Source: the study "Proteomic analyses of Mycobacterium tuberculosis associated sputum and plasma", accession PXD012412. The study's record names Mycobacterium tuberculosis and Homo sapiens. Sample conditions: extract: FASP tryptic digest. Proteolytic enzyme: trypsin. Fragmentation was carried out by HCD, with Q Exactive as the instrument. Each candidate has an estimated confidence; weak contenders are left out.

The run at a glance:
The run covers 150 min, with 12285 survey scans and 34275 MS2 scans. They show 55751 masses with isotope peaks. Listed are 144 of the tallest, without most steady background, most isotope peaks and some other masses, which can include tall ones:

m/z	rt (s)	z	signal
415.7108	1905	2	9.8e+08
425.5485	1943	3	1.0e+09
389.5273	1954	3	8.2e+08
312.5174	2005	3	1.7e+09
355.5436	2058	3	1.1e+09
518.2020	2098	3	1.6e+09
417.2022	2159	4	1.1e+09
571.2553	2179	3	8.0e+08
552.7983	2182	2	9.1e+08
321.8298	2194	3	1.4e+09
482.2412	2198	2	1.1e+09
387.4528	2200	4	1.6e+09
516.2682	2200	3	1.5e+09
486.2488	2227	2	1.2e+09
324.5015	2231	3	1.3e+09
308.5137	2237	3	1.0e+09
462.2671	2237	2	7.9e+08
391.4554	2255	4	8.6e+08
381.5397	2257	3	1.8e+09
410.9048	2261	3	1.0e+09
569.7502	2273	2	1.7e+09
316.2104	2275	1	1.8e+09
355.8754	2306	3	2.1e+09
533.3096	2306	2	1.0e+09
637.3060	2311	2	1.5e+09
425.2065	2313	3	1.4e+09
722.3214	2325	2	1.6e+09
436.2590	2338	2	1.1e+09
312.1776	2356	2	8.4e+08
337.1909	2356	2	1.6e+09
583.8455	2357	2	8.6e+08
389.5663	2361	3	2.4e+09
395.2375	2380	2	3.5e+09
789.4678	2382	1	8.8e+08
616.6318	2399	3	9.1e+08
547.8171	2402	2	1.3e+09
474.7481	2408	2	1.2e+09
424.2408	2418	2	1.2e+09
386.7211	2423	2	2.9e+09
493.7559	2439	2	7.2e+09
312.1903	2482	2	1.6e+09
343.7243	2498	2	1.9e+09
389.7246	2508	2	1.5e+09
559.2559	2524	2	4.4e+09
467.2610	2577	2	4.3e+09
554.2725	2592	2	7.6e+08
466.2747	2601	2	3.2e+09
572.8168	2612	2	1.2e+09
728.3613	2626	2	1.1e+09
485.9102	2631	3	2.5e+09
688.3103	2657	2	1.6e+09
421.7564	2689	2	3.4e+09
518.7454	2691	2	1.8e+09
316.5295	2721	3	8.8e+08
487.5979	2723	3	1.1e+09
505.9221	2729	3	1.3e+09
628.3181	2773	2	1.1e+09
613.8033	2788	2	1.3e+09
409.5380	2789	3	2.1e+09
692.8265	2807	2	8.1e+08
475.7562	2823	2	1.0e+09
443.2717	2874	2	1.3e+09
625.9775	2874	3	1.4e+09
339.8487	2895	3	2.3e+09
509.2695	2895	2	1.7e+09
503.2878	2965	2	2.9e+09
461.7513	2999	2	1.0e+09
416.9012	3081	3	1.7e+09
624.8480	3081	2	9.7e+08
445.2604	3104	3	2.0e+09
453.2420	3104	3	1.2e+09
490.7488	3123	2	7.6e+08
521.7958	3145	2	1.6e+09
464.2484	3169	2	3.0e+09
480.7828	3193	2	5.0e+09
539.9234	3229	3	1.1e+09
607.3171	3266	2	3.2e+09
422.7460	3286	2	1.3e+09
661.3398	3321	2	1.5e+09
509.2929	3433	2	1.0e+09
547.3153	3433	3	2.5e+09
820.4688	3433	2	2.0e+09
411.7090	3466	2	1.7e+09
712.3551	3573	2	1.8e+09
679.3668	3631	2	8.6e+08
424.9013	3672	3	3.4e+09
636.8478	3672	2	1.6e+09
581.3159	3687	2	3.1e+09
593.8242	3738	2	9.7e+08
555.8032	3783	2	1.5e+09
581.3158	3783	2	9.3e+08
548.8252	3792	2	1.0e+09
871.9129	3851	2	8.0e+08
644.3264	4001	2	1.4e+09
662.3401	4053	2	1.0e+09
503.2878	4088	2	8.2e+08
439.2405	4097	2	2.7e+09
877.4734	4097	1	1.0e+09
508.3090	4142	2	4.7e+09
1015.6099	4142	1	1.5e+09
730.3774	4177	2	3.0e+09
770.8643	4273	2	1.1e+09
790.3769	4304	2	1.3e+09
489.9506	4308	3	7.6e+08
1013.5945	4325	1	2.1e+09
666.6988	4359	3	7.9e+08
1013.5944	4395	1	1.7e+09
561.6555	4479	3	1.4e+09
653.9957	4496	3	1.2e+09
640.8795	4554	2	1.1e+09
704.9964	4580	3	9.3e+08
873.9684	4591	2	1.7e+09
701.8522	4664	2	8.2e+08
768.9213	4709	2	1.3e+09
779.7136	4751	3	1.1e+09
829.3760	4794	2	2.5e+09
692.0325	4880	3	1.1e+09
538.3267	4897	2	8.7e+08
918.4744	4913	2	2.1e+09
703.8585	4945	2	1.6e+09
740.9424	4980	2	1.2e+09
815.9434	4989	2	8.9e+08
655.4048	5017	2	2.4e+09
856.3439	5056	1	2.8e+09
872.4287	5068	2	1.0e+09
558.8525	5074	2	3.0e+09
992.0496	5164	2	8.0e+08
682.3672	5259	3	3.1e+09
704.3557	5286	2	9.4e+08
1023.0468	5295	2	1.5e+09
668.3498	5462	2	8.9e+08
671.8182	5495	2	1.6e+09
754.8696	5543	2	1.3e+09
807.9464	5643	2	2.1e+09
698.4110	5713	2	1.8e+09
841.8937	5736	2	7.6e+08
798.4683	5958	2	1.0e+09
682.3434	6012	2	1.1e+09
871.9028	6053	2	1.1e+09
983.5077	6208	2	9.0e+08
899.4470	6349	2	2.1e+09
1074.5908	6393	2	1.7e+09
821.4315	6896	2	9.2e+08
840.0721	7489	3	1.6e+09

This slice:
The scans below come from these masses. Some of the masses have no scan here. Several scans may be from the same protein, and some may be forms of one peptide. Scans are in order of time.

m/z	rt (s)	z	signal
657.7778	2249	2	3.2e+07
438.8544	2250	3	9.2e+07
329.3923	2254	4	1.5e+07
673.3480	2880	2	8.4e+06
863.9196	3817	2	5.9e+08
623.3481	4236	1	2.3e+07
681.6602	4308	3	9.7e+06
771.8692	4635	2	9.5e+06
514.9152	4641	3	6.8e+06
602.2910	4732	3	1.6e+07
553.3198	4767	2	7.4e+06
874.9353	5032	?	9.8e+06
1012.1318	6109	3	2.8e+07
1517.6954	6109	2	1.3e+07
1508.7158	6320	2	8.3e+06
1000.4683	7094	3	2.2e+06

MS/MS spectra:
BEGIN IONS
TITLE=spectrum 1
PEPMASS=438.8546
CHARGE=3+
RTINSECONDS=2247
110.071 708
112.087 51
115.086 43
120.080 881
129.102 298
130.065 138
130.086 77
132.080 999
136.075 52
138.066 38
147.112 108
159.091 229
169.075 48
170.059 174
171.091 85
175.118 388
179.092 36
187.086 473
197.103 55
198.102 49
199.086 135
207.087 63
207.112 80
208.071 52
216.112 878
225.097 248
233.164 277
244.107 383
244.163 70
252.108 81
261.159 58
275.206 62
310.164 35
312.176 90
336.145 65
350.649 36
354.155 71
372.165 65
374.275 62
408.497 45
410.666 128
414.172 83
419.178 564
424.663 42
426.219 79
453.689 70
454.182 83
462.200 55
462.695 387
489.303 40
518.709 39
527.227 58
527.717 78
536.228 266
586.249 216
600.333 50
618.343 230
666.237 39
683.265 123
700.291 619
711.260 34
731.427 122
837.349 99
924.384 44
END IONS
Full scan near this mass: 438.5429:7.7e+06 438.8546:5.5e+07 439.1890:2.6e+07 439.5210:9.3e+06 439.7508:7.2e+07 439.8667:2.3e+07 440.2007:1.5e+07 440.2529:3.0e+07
Call: GWFSHNC(cam)NHR
Probability: 0.99
Other possibilities: nothing close
Protein: Scavenger receptor cysteine-rich domain-containing protein DMBT1 (DMBT1, Q9UGM3)
Peaks accounted for: 110.07: H immonium | 112.09: R-NH3 immonium | 120.08: F immonium | 159.09: W immonium | 175.12: y1 | 197.10: SH-CO internal | 207.09: SH-H2O internal | 216.11: a2 | 225.10: SH internal | 244.11: b2 | 252.11: HN internal | 312.18: y2 | 350.65: y5++ | 354.16: FSH-H2O internal | 372.17: FSH internal | 410.67: y6-NH3++ | 419.18: y6++ | 426.22: y3 | 453.69: y7-H2O++ | 454.18: y7-NH3++ | 462.70: y7++ | 527.23: y8-H2O++ | 527.72: y8-NH3++ | 536.23: y8++ | 586.25: y4 | 683.27: y5-NH3 | 700.29: y5 | 837.35: y6 | 924.38: y7
Likely co-fragmented peptide: FLEDVKK, charge 2, m/z 439.75; its peaks: 147.11: y1 | 261.16: b2 | 275.21: y2 | 374.28: y3 | 489.30: y4 | 618.34: y5 | 731.43: y6

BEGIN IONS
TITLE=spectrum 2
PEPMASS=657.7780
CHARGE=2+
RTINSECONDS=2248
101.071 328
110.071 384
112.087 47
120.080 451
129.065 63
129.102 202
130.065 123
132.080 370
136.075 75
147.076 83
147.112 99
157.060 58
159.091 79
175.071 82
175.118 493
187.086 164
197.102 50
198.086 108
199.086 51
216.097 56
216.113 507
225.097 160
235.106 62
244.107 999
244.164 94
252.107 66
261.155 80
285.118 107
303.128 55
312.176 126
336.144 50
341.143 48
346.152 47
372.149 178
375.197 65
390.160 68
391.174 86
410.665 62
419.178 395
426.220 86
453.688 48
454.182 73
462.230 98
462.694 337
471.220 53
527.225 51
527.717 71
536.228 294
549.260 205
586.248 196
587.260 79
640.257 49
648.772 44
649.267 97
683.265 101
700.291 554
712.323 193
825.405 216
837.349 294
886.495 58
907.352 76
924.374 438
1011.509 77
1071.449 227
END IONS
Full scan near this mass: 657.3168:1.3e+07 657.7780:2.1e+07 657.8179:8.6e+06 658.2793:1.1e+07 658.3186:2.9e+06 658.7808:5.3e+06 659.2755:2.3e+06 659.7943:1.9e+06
Same neutral mass as scan 1, at another charge and at about the same time. Recurring here: scan 1's y3, y4, y5, y6, y6++, y7, y7++ and y8++.
Call: GWFSHNC(cam)NHR
Probability: 0.99
Other possibilities: nothing close
Protein: Scavenger receptor cysteine-rich domain-containing protein DMBT1 (DMBT1, Q9UGM3)
Peaks accounted for: 110.07: H immonium | 112.09: R-NH3 immonium | 120.08: F immonium | 159.09: W immonium | 175.12: y1 | 197.10: SH-CO internal | 216.11: a2 | 225.10: SH internal | 235.11: FS internal | 244.11: b2 | 252.11: HN internal | 312.18: y2 | 391.17: b3 | 410.67: y6-NH3++ | 419.18: y6++ | 426.22: y3 | 453.69: y7-H2O++ | 454.18: y7-NH3++ | 462.69: y7++ | 527.23: y8-H2O++ | 527.72: y8-NH3++ | 536.23: y8++ | 586.25: y4 | 648.77: p-H2O++ | 649.27: p-NH3++ | 683.27: y5-NH3 | 700.29: y5 | 837.35: y6 | 907.35: y7-NH3 | 924.37: y7 | 1071.45: y8
Likely co-fragmented peptide: SSQSVLYSSNNK, charge 2, m/z 657.32; its peaks: 147.11: y1 | 175.07: b2 | 261.16: y2 | 303.13: b3 | 375.20: y3 | 390.16: b4 | 462.23: y4 | 549.26: y5 | 712.32: y6 | 825.41: y7 | 1011.51: y9

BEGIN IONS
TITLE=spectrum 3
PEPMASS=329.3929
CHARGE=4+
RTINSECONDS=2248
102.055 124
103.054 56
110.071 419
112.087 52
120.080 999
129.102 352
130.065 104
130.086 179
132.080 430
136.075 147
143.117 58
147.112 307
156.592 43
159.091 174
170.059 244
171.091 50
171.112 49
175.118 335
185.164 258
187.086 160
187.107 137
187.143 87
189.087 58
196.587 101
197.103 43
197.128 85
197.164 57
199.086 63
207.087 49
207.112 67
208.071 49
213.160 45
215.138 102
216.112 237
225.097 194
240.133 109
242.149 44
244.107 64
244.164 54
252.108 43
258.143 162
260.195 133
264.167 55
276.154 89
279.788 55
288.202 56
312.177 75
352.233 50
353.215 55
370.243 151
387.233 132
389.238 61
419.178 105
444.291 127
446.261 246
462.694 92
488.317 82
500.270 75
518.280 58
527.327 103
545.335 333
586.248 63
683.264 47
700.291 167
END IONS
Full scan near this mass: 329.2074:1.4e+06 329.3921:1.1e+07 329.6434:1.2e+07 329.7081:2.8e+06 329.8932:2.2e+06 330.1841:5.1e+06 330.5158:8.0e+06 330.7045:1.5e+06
Same neutral mass as scan 1, at another charge and at about the same time. Recurring here: that scan's b2, y1, y2, y4, y5, y6++ and y7++.
Call: GWFSHNC(cam)NHR
Probability: 0.99
Other possibilities: nothing close
Protein: Scavenger receptor cysteine-rich domain-containing protein DMBT1 (DMBT1, Q9UGM3)
Peaks accounted for: 110.07: H immonium | 112.09: R-NH3 immonium | 120.08: F immonium | 156.59: y2++ | 159.09: W immonium | 175.12: y1 | 216.11: a2 | 244.11: b2 | 279.79: y6+++ | 312.18: y2 | 419.18: y6++ | 462.69: y7++ | 586.25: y4 | 683.26: y5-NH3 | 700.29: y5

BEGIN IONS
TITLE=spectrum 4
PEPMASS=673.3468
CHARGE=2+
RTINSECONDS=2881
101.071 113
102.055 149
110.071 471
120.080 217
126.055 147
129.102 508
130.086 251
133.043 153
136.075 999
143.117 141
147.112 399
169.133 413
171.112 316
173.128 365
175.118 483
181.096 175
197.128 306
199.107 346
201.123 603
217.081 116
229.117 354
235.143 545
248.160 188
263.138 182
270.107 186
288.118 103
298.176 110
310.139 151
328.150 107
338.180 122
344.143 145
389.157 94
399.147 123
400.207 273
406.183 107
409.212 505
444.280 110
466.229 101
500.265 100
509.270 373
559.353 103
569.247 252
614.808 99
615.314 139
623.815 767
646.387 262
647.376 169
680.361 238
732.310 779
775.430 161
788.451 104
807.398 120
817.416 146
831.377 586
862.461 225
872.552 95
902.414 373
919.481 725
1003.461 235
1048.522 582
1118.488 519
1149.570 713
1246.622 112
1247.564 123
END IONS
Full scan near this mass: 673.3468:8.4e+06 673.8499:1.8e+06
Call: VPTEGSESSLALR
Probability: 0.99
Other possibilities: nothing close
Protein: Scavenger receptor cysteine-rich domain-containing protein DMBT1 (DMBT1, Q9UGM3)
Peaks accounted for: 102.06: E immonium | 169.13: a2 | 175.12: y1 | 197.13: b2 | 270.11: TEG-H2O internal | 288.12: TEG internal | 298.18: b3 | 310.14: PTE-H2O internal | 328.15: PTE internal | 466.23: b5-H2O | 559.35: y5 | 614.81: y12-H2O++ | 615.31: y12-H2O++ 13C | 623.82: y12++ | 646.39: y6 | 775.43: y7 | 862.46: y8 | 919.48: y9 | 1048.52: y10 | 1149.57: y11 | 1246.62: y12

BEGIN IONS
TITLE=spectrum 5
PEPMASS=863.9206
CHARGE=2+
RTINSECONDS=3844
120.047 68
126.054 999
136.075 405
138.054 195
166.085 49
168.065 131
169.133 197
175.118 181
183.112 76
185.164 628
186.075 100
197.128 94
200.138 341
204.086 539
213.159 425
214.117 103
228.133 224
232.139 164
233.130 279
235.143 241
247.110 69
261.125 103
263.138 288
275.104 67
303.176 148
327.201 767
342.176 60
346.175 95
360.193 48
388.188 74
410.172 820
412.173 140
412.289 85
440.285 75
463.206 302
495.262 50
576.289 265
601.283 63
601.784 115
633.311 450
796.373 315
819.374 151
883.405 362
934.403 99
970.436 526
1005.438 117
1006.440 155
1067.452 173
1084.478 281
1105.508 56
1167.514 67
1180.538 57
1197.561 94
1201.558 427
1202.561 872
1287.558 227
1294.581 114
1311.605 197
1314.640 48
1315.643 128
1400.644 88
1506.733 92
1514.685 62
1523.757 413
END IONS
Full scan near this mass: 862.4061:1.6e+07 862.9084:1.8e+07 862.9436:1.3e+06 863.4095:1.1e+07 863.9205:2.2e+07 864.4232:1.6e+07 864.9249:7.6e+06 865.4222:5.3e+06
Call: LVNLN(hexnac)SSYGLC(cam)AGR
Probability: 0.80
Other possibilities: nothing close
Protein: Scavenger receptor cysteine-rich domain-containing protein DMBT1 (DMBT1, Q9UGM3), if the peptide is right
Peaks accounted for: 136.08: Y immonium | 175.12: y1 | 185.16: a2 | 213.16: b2 | 232.14: y2 | 303.18: y3 | 327.20: b3 | 412.29: a4 | 440.29: b4 | 463.21: y4 | 576.29: y5 | 633.31: y6 | 796.37: y7 | 883.41: y8 | 970.44: y9 | 1287.56: y10 | 1400.64: y11 | 1514.69: y12

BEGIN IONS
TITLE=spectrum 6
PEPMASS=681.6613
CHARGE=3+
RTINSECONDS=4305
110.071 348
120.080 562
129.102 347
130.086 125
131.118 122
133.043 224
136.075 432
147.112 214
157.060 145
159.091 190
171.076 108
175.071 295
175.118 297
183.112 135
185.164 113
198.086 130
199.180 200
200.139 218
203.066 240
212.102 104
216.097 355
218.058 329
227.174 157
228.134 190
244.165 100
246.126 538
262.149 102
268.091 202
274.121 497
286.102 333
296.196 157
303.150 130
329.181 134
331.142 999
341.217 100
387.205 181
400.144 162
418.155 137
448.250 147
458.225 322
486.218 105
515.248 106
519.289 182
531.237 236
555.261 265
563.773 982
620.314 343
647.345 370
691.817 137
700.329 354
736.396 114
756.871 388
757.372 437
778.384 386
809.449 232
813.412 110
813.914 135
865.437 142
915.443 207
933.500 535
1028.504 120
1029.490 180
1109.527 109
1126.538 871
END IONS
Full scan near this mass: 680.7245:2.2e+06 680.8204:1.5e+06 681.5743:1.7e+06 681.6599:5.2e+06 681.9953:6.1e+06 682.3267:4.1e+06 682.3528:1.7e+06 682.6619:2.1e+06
Call: DSTNLLC(cam)LPNHMQASVSR
Probability: 0.99
Other possibilities: nothing close
Protein: Scavenger receptor cysteine-rich domain-containing protein DMBT1 (DMBT1, Q9UGM3)
Peaks accounted for: 110.07: H immonium | 133.04: C(cam) immonium | 175.07: a2 | 175.12: y1 | 198.09: TN-H2O internal | 199.18: LL-CO internal | 200.14: NL-CO internal | 203.07: b2 | 212.10: PN internal | 216.10: TN internal | 227.17: LL internal | 228.13: NL internal | 246.13: LC(cam)-CO internal | 262.15: y2 | 274.12: LC(cam) internal | 286.10: b3-H2O | 329.18: TNL internal | 331.14: MQA internal | 341.22: NLL internal | 387.21: LLC(cam) internal | 400.14: b4-H2O | 418.16: b4 | 448.25: y4 | 458.23: y8++ | 515.25: y9++ | 519.29: y5 | 531.24: b5 | 555.26: y10-NH3++ | 563.77: y10++ | 620.31: y11++ | 647.35: y6 | 691.82: y12-NH3++ | 700.33: y12++ | 756.87: y13++ | 757.37: y13++ 13C | 778.38: y7 | 813.41: y14++ | 813.91: y14++ 13C | 915.44: y8 | 1029.49: y9 | 1126.54: y10

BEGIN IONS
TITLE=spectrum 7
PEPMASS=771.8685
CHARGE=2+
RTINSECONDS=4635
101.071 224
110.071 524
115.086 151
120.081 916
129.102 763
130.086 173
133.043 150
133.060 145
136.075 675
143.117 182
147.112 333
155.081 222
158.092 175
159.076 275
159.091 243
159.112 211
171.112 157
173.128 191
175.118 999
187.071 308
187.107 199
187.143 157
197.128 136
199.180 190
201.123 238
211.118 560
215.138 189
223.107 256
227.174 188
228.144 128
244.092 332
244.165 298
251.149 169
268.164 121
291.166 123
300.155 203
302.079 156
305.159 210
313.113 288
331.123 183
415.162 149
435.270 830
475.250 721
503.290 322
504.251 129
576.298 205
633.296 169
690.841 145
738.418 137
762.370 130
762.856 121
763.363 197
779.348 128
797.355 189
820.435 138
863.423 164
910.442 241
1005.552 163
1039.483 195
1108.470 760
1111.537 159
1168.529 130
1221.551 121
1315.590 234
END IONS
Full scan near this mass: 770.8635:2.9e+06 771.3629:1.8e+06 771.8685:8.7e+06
Call: ARFEELC(cam)SDLFR
Probability: 0.99
Other possibilities: nothing close
Protein: Heat shock 70 kDa protein 1A (HSPA1A, P0DMV8) (or a close relative)
Peaks accounted for: 120.08: F immonium | 133.04: C(cam) immonium | 158.09: y1-NH3 | 175.12: y1 | 211.12: b2-NH3 | 228.14: b2 | 305.16: y2-NH3 | 435.27: y3 | 504.25: b4 | 633.30: b5 | 762.86: p-H2O++ | 763.36: p-NH3++ | 779.35: y6-H2O | 797.36: y6 | 910.44: y7 | 1039.48: y8 | 1108.47: b9 | 1168.53: y9 | 1221.55: b10 | 1315.59: y10

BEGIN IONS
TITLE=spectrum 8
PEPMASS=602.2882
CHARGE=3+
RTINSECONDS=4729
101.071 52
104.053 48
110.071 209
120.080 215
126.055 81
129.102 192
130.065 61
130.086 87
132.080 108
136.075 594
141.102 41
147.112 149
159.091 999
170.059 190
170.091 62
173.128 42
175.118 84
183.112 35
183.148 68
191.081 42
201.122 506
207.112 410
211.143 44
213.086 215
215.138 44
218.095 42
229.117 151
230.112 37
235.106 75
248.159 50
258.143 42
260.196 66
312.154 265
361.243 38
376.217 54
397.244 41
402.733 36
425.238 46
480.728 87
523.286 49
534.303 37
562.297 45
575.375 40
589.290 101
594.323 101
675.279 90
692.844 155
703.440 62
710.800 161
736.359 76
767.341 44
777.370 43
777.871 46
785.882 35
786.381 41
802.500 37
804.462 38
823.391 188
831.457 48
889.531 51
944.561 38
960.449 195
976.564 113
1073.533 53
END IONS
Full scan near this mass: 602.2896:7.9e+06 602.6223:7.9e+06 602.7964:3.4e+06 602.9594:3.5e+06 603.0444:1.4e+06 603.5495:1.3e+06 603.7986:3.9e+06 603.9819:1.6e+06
Call: AYWPDVIHSFPN(hexnac)R
Probability: 0.85
Other possibilities: nothing close
Protein: Ribonuclease T2 (RNASET2, O00584)
Peaks accounted for: 110.07: H immonium | 120.08: F immonium | 136.08: Y immonium | 159.09: W immonium | 175.12: y1 | 207.11: a2 | 213.09: PD internal | 235.11: b2 | 312.15: PDV internal | 425.24: PDVI internal | 480.73: y6++ | 562.30: PDVIH internal | 589.29: y3 | 692.84: y10++ | 736.36: y4 | 777.37: y11-NH3++ | 777.87: y11-NH3++ 13C | 785.88: y11++ | 786.38: y11++ 13C | 823.39: y5 | 960.45: y6 | 1073.53: y7

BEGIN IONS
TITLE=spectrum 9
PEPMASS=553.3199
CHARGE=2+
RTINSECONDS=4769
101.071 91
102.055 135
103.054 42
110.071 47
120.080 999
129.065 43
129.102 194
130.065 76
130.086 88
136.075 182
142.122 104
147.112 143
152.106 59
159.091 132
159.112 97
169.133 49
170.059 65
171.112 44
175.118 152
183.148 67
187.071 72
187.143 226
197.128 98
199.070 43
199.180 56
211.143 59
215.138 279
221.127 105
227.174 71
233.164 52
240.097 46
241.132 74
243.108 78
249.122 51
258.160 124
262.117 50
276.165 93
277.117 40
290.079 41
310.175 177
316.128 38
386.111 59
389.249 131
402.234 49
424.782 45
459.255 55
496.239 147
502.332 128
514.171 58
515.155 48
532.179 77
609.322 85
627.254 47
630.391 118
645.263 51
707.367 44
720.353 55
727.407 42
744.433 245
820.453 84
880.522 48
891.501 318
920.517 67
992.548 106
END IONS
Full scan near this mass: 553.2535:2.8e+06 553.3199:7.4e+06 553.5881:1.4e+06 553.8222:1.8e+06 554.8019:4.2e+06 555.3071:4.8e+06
Call: LTFNQLLTR
Probability: 0.99
Other possibilities: nothing close
Protein: Transmembrane channel-like protein 5 (TMC5, Q6UXY8)
Peaks accounted for: 101.07: Q immonium | 120.08: F immonium | 175.12: y1 | 187.14: a2 | 197.13: b2-H2O | 199.18: LL-CO internal | 215.14: b2 | 221.13: TF-CO internal | 227.17: LL internal | 249.12: TF internal | 262.12: FN internal | 276.17: y2 | 389.25: y3 | 502.33: y4 | 630.39: y5 | 727.41: y6-NH3 | 744.43: y6 | 891.50: y7 | 992.55: y8
Likely co-fragmented peptide: QNC(cam)ELFEQLGEYK, charge 3, m/z 553.25; its peaks: 147.11: y1 | 243.11: b2 | 310.18: y2 | 496.24: y4 | 532.18: b4 | 609.32: y5 | 645.26: b5

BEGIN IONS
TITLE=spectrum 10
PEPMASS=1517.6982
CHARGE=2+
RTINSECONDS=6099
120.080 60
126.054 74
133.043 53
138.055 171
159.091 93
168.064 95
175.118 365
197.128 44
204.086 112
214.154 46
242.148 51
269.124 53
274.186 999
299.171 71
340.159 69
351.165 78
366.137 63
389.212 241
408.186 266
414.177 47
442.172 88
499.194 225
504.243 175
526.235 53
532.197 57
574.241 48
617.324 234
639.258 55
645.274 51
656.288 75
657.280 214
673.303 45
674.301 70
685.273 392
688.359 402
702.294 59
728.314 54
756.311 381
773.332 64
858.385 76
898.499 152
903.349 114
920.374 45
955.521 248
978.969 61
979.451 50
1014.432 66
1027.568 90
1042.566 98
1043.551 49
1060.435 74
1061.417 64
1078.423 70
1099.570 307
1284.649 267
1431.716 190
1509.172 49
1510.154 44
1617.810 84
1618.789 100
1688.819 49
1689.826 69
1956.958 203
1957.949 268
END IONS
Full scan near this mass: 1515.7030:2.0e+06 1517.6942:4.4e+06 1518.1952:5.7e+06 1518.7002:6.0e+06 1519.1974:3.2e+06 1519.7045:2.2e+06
Call: QLGC(cam)GWAM(ox)SAPGNAWFGQGSGPIALDDVR
Probability: 0.99
Other possibilities: nothing close
Protein: Scavenger receptor cysteine-rich domain-containing protein DMBT1 (DMBT1, Q9UGM3)
Peaks accounted for: 120.08: F immonium | 133.04: C(cam) immonium | 159.09: W immonium | 175.12: y1 | 214.15: a2 | 242.15: b2 | 269.12: PGN internal | 274.19: y2 | 299.17: b3 | 340.16: APGN internal | 389.21: y3 | 442.17: b4-NH3 | 499.19: b5-NH3 | 504.24: y4 | 526.24: PGNAW internal | 617.32: y5 | 673.30: PGNAWF internal | 674.30: a6 | 685.27: b6-NH3 | 688.36: y6 | 702.29: b6 | 756.31: b7-NH3 | 773.33: b7 | 898.50: y8 | 903.35: b8-NH3 | 920.37: b8 | 955.52: y9 | 978.97: y19++ | 1042.57: y10 | 1060.44: b10-H2O | 1061.42: b10-NH3 | 1078.42: b10 | 1099.57: y11 | 1284.65: y13 | 1431.72: y14 | 1509.17: p-NH3++ | 1617.81: y15 | 1688.82: y16 | 1689.83: y16 13C | 1956.96: y19 | 1957.95: y19 13C

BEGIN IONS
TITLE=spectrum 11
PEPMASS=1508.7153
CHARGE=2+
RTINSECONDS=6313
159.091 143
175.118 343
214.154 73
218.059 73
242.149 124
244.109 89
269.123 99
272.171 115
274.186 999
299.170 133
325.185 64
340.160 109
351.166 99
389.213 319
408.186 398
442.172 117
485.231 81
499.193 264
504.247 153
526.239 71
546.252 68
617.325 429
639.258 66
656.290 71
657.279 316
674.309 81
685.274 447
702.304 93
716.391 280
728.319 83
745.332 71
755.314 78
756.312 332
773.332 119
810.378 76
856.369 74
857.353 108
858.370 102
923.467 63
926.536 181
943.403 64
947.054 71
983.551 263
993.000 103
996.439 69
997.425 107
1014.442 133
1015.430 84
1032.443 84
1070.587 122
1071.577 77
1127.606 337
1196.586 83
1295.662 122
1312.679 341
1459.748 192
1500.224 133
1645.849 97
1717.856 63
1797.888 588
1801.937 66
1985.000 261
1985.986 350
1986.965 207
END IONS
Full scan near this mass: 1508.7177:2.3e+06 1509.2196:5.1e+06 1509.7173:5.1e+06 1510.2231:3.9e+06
Call: QLGC(cam)GWAMSAPGNARFGQGSGPIVLDDVR
Probability: 0.99
Other possibilities: nothing close
Protein: Scavenger receptor cysteine-rich domain-containing protein DMBT1 (DMBT1, Q9UGM3)
Peaks accounted for: 159.09: W immonium | 175.12: y1 | 214.15: a2 | 218.06: GC(cam) internal | 242.15: b2 | 244.11: GW internal | 269.12: PGN internal | 274.19: y2 | 299.17: b3 | 340.16: APGN internal | 389.21: y3 | 442.17: b4-NH3 | 499.19: b5-NH3 | 617.33: y5 | 674.31: a6 | 685.27: b6-NH3 | 702.30: b6 | 716.39: y6 | 756.31: b7-NH3 | 773.33: b7 | 926.54: y8 | 983.55: y9 | 1070.59: y10 | 1127.61: y11 | 1295.66: y13-NH3 | 1312.68: y13 | 1459.75: y14 | 1500.22: p-NH3++

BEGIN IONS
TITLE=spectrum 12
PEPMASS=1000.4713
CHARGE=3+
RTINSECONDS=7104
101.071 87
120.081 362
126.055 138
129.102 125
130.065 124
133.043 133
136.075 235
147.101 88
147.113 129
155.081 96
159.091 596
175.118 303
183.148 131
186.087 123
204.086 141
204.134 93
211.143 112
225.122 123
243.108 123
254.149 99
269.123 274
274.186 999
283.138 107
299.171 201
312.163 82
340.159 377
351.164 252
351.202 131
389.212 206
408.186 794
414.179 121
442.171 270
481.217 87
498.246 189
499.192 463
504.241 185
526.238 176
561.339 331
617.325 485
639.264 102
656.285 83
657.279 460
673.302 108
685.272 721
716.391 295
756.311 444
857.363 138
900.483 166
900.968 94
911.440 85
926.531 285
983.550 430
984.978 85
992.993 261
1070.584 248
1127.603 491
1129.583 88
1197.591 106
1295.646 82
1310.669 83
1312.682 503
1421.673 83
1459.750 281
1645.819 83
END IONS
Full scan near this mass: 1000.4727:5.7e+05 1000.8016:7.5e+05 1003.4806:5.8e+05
Against scan 11, this peptide measures about 17.02 Da lighter. Shared peaks include scan 11's y5, y6, y8, y9, y10, y11, y13 and y14. Shifted by that mass: that scan's b2 to 225.12, b6 to 685.27, b7 to 756.31.
Call: (pyro)-QLGC(cam)GWAMSAPGNARFGQGSGPIVLDDVR
Probability: 0.99
Other possibilities: nothing close
Protein: Scavenger receptor cysteine-rich domain-containing protein DMBT1 (DMBT1, Q9UGM3)
Peaks accounted for: 101.07: Q immonium | 120.08: F immonium | 133.04: C(cam) immonium | 155.08: PG internal | 159.09: W immonium | 175.12: y1 | 183.15: PI-CO internal | 186.09: NA internal | 211.14: PI internal | 225.12: b2 | 243.11: GNA internal | 254.15: a3 | 269.12: PGN internal | 274.19: y2 | 340.16: APGN internal | 389.21: y3 | 414.18: a4 | 442.17: b4 | 499.19: b5 | 504.24: y4 | 617.33: y5 | 657.28: a6 | 685.27: b6 | 716.39: y6 | 756.31: b7 | 900.97: y17++ | 926.53: y8 | 983.55: y9 | 1070.58: y10 | 1127.60: y11 | 1295.65: y13-NH3 | 1312.68: y13 | 1459.75: y14

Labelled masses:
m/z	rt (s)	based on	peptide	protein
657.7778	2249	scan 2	GWFSHNC(cam)NHR	DMBT1
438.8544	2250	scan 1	GWFSHNC(cam)NHR	DMBT1
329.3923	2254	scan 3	GWFSHNC(cam)NHR	DMBT1
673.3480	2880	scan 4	VPTEGSESSLALR	DMBT1
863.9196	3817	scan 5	LVNLN(hexnac)SSYGLC(cam)AGR (uncertain)	DMBT1, if the peptide is right
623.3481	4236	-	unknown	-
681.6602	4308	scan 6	DSTNLLC(cam)LPNHMQASVSR	DMBT1
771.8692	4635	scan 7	ARFEELC(cam)SDLFR	HSPA1A (or a close relative)
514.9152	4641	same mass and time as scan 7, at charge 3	ARFEELC(cam)SDLFR	HSPA1A (or a close relative)
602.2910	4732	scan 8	AYWPDVIHSFPN(hexnac)R	RNASET2
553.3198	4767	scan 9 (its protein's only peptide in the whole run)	LTFNQLLTR	TMC5 (rests on one peptide)
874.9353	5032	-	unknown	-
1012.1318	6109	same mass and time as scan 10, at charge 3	QLGC(cam)GWAM(ox)SAPGNAWFGQGSGPIALDDVR	DMBT1
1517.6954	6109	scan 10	QLGC(cam)GWAM(ox)SAPGNAWFGQGSGPIALDDVR	DMBT1
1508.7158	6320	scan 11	QLGC(cam)GWAMSAPGNARFGQGSGPIVLDDVR	DMBT1
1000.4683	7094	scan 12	(pyro)-QLGC(cam)GWAMSAPGNARFGQGSGPIVLDDVR	DMBT1

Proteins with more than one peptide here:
- Scans 1, 2, 3, 4, 6, 10, 11 and 12: 5 peptides of Scavenger receptor cysteine-rich domain-containing protein DMBT1 (DMBT1, Q9UGM3). These scans cover residues 142-170, 223-235, 1033-1061, 1969-1978 and 2121-2138 of its 2413 residues. Scan 5 may belong here too.